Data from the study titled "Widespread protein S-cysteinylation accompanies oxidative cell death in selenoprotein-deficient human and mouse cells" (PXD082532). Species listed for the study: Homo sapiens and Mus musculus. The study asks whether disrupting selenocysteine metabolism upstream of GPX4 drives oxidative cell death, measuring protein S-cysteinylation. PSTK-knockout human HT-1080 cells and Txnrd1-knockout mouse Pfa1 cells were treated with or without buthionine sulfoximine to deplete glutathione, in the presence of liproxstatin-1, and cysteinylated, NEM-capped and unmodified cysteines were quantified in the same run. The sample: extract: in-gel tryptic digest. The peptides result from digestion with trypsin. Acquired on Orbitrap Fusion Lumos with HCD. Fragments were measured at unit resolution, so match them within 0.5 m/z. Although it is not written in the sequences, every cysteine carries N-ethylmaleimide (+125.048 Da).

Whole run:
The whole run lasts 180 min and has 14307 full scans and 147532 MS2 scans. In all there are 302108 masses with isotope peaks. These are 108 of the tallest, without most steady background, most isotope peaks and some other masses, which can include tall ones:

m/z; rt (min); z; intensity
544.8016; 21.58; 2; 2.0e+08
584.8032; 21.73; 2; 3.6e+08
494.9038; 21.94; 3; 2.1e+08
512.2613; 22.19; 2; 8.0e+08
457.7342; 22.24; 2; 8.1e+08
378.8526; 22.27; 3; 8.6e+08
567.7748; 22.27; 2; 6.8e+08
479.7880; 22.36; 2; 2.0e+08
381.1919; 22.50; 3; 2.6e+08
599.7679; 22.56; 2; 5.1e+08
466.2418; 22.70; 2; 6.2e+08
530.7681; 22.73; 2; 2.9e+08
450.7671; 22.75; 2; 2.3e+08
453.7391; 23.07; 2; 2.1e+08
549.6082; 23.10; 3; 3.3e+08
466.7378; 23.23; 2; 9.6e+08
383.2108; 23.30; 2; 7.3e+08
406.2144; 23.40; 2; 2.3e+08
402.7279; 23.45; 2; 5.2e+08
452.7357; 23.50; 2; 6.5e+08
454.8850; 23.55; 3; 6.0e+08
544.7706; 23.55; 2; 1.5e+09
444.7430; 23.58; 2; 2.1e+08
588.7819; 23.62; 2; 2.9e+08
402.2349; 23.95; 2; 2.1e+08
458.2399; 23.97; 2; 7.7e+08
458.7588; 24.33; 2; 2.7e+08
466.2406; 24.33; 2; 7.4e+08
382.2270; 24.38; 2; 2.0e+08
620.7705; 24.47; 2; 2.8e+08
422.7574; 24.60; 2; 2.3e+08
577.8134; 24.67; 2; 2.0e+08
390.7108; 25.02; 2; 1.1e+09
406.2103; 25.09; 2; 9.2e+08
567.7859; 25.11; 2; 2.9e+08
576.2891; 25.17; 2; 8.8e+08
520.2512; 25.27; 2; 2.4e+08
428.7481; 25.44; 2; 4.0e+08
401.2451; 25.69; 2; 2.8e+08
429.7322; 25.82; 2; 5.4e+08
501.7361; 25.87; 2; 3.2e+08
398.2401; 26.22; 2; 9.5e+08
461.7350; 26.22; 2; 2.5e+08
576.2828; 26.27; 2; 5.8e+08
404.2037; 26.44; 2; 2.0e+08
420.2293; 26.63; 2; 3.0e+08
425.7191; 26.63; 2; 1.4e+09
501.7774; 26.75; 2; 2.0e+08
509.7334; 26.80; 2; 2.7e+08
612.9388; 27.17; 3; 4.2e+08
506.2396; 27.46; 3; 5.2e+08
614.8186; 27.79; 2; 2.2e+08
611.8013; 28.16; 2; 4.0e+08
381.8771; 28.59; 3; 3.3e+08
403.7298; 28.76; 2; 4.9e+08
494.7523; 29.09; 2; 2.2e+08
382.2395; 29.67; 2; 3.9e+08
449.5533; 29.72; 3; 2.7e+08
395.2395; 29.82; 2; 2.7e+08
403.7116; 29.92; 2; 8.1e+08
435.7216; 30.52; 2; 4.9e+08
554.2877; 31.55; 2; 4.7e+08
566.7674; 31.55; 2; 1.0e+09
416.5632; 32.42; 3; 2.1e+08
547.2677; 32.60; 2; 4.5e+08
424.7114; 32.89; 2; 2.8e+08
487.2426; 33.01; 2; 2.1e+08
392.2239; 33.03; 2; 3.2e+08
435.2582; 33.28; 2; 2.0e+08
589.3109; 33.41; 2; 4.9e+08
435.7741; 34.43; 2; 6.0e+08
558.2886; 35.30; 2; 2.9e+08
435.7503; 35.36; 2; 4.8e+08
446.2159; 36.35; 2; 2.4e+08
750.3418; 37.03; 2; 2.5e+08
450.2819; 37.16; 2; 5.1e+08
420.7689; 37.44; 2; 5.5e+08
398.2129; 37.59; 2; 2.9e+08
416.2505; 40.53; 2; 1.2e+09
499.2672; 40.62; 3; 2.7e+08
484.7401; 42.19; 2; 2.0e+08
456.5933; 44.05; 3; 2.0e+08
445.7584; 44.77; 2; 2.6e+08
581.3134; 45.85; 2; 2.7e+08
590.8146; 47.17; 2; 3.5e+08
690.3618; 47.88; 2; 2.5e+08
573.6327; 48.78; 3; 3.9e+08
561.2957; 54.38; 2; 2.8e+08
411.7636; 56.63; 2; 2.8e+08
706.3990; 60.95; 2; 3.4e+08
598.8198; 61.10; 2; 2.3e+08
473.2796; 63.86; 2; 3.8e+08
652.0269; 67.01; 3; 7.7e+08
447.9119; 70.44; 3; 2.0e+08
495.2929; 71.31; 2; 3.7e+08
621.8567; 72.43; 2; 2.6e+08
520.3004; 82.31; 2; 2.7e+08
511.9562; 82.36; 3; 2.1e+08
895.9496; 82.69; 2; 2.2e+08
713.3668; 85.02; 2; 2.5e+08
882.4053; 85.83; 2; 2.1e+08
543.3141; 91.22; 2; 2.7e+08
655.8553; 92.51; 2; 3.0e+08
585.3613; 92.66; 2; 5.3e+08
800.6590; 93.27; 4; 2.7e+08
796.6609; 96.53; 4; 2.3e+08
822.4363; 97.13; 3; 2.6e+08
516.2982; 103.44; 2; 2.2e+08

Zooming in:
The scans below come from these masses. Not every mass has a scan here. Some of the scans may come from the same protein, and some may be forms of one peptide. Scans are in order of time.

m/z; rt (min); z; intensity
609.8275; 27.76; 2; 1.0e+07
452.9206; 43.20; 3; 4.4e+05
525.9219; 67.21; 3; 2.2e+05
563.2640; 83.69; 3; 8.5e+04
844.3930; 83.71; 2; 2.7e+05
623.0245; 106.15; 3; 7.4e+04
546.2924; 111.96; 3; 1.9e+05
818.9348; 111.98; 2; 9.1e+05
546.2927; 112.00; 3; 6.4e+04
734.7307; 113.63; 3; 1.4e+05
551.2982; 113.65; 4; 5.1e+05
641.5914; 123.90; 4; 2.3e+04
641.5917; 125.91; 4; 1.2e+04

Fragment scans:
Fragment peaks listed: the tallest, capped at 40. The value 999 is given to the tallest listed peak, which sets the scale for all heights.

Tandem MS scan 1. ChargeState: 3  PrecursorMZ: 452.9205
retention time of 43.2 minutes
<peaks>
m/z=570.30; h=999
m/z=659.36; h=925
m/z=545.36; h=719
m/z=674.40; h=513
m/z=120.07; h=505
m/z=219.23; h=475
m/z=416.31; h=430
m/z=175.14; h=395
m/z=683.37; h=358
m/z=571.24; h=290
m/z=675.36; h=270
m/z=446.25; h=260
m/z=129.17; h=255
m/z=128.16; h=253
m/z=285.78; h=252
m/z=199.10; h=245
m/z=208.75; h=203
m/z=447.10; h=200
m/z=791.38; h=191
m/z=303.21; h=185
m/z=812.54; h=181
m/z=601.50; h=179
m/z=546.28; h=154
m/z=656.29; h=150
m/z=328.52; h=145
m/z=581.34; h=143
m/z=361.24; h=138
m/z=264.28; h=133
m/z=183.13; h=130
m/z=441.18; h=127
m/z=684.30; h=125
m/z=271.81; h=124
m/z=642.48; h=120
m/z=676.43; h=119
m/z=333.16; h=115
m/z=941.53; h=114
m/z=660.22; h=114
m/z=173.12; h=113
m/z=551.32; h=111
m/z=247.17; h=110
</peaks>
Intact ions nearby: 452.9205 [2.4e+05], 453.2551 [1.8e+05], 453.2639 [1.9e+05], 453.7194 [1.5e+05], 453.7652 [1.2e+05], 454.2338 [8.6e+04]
Fragment ions: 175.14: y1+ | 303.21: y2+ | 416.31: y3+ | 208.75: y3++ | 545.36: y4+ | 674.40: y5+ | 601.50: y9++ | 441.18: b3+ | 570.30: b4+ | 285.78: b4++ | 683.37: b5+ | 812.54: b6+ | 941.53: b7+ | 333.16: b5-H2O++ | 128.16: a1+ | 546.28: y4+ 13C | 571.24: b4+ 13C | 675.36: y5+ 13C | 684.30: b5+ 13C
Top hit: [Acetyl]-LREEIEELKR
Confidence: 85%
Source protein: General vesicular transport factor p115 (USO1, O60763, Homo sapiens)

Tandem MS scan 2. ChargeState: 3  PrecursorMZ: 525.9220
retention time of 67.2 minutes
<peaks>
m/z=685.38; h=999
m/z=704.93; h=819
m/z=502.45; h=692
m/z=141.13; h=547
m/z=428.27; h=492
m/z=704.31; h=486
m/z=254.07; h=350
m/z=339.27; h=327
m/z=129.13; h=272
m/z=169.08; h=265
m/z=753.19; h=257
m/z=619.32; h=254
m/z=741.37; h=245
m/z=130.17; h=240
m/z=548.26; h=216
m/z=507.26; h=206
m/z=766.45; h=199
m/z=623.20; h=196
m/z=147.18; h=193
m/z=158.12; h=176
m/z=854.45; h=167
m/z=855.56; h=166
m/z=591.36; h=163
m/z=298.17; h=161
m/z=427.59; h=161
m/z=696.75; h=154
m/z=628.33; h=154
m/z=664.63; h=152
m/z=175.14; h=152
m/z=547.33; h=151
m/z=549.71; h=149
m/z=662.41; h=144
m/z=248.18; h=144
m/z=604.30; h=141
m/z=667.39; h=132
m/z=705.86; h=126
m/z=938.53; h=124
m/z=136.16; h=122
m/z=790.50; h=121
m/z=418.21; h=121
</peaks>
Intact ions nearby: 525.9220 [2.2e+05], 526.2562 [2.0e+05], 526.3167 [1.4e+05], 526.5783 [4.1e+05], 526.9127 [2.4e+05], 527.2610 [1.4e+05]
Fragment ions: 147.18: y1+ | 248.18: y2+ | 547.33: y4+ | 662.41: y5+ | 790.50: y6+ | 704.31: y10++ | 753.19: y11++ | 502.45: y11+++ | 169.08: b2+ | 623.20: b5+ | 129.13: y1-H2O+ | 141.13: a2+ | 136.16: imm(Y)
Top hit: APPCEYKDWLTK
Confidence: 99%
Source protein: DNA-dependent protein kinase catalytic subunit (PRKDC, P78527, Homo sapiens)

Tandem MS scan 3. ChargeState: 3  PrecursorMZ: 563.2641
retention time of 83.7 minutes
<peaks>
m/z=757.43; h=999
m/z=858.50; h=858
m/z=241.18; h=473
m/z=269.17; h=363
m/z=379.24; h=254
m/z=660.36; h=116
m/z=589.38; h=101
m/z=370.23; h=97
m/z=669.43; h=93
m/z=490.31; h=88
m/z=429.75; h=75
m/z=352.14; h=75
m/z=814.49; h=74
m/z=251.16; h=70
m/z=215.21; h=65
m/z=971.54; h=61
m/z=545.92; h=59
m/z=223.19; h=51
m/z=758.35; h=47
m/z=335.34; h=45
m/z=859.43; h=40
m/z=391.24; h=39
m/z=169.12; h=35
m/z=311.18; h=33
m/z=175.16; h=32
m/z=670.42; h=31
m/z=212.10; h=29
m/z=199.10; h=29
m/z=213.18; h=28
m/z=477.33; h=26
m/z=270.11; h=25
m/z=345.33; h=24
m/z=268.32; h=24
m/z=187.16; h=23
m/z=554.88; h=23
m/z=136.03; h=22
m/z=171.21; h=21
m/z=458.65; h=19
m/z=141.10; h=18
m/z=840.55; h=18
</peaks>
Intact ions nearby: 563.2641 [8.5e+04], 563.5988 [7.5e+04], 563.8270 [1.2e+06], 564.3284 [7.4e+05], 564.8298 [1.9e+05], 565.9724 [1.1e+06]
Fragment ions: 175.16: y1+ | 345.33: y3+ | 669.43: y6+ | 335.34: y6++ | 757.43: b13++ | 670.42: y6+ 13C
Top hit: CLM[Oxidation]DQATDPNILGR
Confidence: 90%
Source protein: DNA-dependent protein kinase catalytic subunit (PRKDC, P78527, Homo sapiens)

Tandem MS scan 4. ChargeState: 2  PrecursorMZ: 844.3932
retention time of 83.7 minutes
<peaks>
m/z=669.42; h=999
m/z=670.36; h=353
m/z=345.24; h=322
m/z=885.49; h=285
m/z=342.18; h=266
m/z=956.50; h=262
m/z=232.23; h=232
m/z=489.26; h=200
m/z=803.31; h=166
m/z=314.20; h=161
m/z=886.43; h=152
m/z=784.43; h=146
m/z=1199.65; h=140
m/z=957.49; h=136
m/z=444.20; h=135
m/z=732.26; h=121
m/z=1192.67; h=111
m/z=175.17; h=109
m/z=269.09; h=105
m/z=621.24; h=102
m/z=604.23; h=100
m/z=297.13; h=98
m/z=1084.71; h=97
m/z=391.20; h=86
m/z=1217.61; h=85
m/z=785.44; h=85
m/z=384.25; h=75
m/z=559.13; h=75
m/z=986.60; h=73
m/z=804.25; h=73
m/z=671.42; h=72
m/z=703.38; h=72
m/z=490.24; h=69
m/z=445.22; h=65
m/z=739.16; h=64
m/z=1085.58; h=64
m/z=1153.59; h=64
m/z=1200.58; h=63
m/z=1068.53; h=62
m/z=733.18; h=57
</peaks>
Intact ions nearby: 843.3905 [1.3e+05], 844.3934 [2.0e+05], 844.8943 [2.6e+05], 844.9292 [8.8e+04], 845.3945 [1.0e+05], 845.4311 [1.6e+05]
The same neutral mass as scan 3, at another charge and at about the same time. Recurring here: scan 3's y1+, y3+ and y6+.
Fragment ions: 175.17: y1+ | 232.23: y2+ | 345.24: y3+ | 669.42: y6+ | 784.43: y7+ | 885.49: y8+ | 956.50: y9+ | 1084.71: y10+ | 1199.65: y11+ | 342.18: b2+ | 489.26: b3+ | 604.23: b4+ | 732.26: b5+ | 803.31: b6+ | 314.20: a2+ | 490.24: b3+ 13C | 670.36: y6+ 13C | 733.18: b5+ 13C | 785.44: y7+ 13C | 804.25: b6+ 13C | 886.43: y8+ 13C | 957.49: y9+ 13C | 1085.58: y10+ 13C | 1200.58: y11+ 13C
Top hit: CLM[Oxidation]DQATDPNILGR
Confidence: 99%
Source protein: DNA-dependent protein kinase catalytic subunit (PRKDC, P78527, Homo sapiens)

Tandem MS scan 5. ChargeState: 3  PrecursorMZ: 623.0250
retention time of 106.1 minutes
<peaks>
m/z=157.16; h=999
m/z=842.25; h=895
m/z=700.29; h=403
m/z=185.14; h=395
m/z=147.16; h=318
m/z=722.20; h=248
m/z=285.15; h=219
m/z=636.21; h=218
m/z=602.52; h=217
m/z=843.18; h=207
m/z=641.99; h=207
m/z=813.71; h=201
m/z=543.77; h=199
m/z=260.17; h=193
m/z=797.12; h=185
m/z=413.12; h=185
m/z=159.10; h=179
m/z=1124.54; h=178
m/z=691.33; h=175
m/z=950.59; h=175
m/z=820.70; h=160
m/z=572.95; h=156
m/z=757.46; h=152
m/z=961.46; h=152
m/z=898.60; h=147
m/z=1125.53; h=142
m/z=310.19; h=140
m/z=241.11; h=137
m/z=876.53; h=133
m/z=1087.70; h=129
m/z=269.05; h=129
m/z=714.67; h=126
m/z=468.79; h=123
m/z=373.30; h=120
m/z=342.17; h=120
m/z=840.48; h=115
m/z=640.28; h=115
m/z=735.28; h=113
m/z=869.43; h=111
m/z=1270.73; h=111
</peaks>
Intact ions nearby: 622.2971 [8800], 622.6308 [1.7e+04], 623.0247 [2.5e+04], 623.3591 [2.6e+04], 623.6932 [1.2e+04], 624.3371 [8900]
Fragment ions: 147.16: y1+ | 260.17: y2+ | 373.30: y3+ | 722.20: y5+ | 543.77: y8++ | 1270.73: y10+ | 636.21: y10++ | 700.29: y11++ | 813.71: y13++ | 842.25: y14++ | 898.60: y15++ | 185.14: b2+ | 157.16: a2+ | 159.10: imm(W)
Top hit: ALGNIQIAHNLYWLLK
Confidence: 99%
Source protein: Phosphatidylinositol 4-phosphate 3-kinase C2 domain-containing subunit alpha (PIK3C2A, O00443, Homo sapiens)

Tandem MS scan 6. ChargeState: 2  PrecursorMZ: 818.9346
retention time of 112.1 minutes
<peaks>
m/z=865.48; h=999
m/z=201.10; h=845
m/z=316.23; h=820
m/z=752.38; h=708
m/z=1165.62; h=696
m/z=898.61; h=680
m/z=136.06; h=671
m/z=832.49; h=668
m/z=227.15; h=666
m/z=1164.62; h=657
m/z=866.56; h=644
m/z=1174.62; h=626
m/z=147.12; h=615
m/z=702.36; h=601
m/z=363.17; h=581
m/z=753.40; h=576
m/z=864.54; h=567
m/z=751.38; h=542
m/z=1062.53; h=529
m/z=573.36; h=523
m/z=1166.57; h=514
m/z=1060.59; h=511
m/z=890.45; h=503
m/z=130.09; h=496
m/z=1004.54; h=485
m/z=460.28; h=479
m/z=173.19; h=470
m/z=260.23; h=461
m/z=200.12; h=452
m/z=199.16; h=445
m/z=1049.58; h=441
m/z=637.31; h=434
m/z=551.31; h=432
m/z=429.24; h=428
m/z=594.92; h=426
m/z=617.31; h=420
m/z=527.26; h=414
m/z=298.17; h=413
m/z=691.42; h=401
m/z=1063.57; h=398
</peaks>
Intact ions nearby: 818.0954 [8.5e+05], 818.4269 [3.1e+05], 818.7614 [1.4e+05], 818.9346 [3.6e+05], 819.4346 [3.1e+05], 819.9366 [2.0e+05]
Fragment ions: 147.12: y1+ | 260.23: y2+ | 617.31: y5+ | 832.49: y7+ | 1060.59: y9+ | 1174.62: y10+ | 201.10: b2+ | 316.23: b3+ | 298.17: b3-H2O+ | 173.19: a2+
Top hit: LSDFNDITNMLLLK
Confidence: 99%
Source protein: DNA-dependent protein kinase catalytic subunit (PRKDC, P78527, Homo sapiens)

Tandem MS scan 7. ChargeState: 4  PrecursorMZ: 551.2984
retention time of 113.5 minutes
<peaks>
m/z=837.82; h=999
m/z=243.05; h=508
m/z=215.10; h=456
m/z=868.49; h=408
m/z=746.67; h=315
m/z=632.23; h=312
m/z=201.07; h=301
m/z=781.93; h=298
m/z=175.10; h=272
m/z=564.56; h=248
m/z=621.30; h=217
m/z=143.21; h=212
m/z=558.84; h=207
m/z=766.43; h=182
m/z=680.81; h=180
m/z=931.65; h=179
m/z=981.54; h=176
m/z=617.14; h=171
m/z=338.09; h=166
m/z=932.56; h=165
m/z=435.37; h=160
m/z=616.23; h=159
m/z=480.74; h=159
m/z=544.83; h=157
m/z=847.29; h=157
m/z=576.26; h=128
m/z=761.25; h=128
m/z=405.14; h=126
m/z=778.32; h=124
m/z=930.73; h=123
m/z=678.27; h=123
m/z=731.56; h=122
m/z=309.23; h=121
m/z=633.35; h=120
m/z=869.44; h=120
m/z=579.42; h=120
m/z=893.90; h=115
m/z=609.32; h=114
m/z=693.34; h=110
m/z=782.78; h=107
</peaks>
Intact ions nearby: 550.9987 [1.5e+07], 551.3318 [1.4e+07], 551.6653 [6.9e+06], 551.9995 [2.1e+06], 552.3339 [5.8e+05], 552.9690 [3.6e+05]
Fragment ions: 175.10: y1+ | 632.23: y5+ | 868.49: y7+ | 981.54: y8+ | 616.23: y10++ | 680.81: y11++ | 746.67: y12++ | 781.93: y13++ | 564.56: y14+++ | 621.30: y16+++ | 243.05: b2+ | 693.34: b7-H2O+ | 215.10: a2+ | 633.35: y5+ 13C | 869.44: y7+ 13C
Top hit: LEVGIQAMEHLIHVLQTDR
Confidence: 99%
Source protein: General vesicular transport factor p115 (USO1, O60763, Homo sapiens)

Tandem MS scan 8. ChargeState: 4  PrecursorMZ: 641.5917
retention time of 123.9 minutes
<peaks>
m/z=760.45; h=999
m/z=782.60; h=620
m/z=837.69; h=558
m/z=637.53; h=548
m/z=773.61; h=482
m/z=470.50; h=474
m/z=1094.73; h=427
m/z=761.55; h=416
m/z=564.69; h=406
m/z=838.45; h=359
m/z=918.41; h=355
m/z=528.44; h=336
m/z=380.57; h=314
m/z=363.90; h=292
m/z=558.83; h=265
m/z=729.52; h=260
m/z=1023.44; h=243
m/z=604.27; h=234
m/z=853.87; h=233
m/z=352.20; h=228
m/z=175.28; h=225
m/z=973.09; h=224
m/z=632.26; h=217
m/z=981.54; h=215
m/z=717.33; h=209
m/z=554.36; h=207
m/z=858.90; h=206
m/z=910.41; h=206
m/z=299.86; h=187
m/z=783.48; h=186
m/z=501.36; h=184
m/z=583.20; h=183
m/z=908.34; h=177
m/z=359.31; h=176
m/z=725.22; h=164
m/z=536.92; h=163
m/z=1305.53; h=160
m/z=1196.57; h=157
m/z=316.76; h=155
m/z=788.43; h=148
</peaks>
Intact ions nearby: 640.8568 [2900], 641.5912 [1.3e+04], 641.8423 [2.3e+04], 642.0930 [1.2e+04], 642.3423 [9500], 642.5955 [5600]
Relative to scan 7, this peptide measures about 361.17 Da heavier. The peaks in common include that scan's y1+, y5+, y8+ and y14+++. Shifted by that mass: scan 7's b2+ to 604.27 (b4+ here).
Fragment ions: 175.28: y1+ | 632.26: y5+ | 316.76: y5++ | 981.54: y8+ | 1094.73: y9+ | 564.69: y14+++ | 604.27: b4+ | 352.20: b5++ | 760.45: b6+ | 380.57: b6++ | 536.92: b9++ | 528.44: b13+++ | 1023.44: b17++ | 725.22: b18+++ | 501.36: b8++ or y4-H2O+ | 908.34: b15-H2O++ or b15-NH3++ | 761.55: b6+ 13C
Top hit: [Acetyl]-YRLEVGIQAMEHLIHVLQTDR
Confidence: 85%
Source protein: General vesicular transport factor p115 (USO1, O60763, Homo sapiens)

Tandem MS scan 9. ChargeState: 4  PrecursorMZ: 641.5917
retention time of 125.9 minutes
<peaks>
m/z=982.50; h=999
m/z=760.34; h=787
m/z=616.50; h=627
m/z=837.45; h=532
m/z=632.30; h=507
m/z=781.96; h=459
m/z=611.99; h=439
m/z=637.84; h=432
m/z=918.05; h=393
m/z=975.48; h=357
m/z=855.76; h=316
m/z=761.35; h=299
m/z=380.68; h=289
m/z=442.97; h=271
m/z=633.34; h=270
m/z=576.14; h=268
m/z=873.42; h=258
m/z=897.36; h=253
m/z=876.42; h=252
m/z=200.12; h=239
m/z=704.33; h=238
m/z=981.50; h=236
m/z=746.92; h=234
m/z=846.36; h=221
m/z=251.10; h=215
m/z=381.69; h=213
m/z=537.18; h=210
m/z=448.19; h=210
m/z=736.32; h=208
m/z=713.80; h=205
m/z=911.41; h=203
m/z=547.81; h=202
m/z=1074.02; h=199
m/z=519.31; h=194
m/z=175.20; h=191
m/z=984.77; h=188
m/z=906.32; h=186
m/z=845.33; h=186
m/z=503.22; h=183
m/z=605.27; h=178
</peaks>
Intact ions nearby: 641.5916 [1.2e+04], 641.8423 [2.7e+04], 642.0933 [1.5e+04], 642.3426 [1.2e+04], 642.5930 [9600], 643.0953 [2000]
Same precursor as scan 8, but 2 min later. Shared peaks include scan 8's b6+, b6++, b9++, y1+, y5+ and y8+.
Fragment ions: 175.20: y1+ | 519.31: y4+ | 632.30: y5+ | 981.50: y8+ | 547.81: y9++ | 616.50: y10++ | 781.96: y13++ | 846.36: y14++ | 760.34: b6+ | 380.68: b6++ | 873.42: b7+ | 537.18: b9++ | 611.99: b15+++ | 633.34: y5+ 13C | 761.35: b6+ 13C
Top hit: [Acetyl]-YRLEVGIQAMEHLIHVLQTDR
Confidence: 75%
Source protein: General vesicular transport factor p115 (USO1, O60763, Homo sapiens), if the peptide is right

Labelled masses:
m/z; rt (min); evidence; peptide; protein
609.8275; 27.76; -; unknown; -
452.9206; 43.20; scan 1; [Acetyl]-LREEIEELKR; USO1
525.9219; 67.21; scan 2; APPCEYKDWLTK; PRKDC
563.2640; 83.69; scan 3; CLM[Oxidation]DQATDPNILGR; PRKDC
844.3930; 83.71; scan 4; CLM[Oxidation]DQATDPNILGR; PRKDC
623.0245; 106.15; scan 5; ALGNIQIAHNLYWLLK; PIK3C2A
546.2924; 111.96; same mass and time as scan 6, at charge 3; LSDFNDITNMLLLK; PRKDC
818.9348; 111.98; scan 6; LSDFNDITNMLLLK; PRKDC
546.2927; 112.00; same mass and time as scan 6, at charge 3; LSDFNDITNMLLLK; PRKDC
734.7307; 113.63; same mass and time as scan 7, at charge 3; LEVGIQAMEHLIHVLQTDR; USO1
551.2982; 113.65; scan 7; LEVGIQAMEHLIHVLQTDR; USO1
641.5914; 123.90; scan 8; [Acetyl]-YRLEVGIQAMEHLIHVLQTDR; USO1
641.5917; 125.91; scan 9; [Acetyl]-YRLEVGIQAMEHLIHVLQTDR (uncertain); USO1, if the peptide is right

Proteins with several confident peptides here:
- Scans 1, 7 and 8: 3 peptides of General vesicular transport factor p115 (USO1, O60763, Homo sapiens). These scans cover residues 53-73 and 735-744 of its 962 residues. Scan 9 may belong here too.
- Scans 2, 3, 4 and 6: 3 peptides of DNA-dependent protein kinase catalytic subunit (PRKDC, P78527, Homo sapiens). These scans cover residues 3656-3669, 3834-3845 and 4106-4119 of its 4128 residues.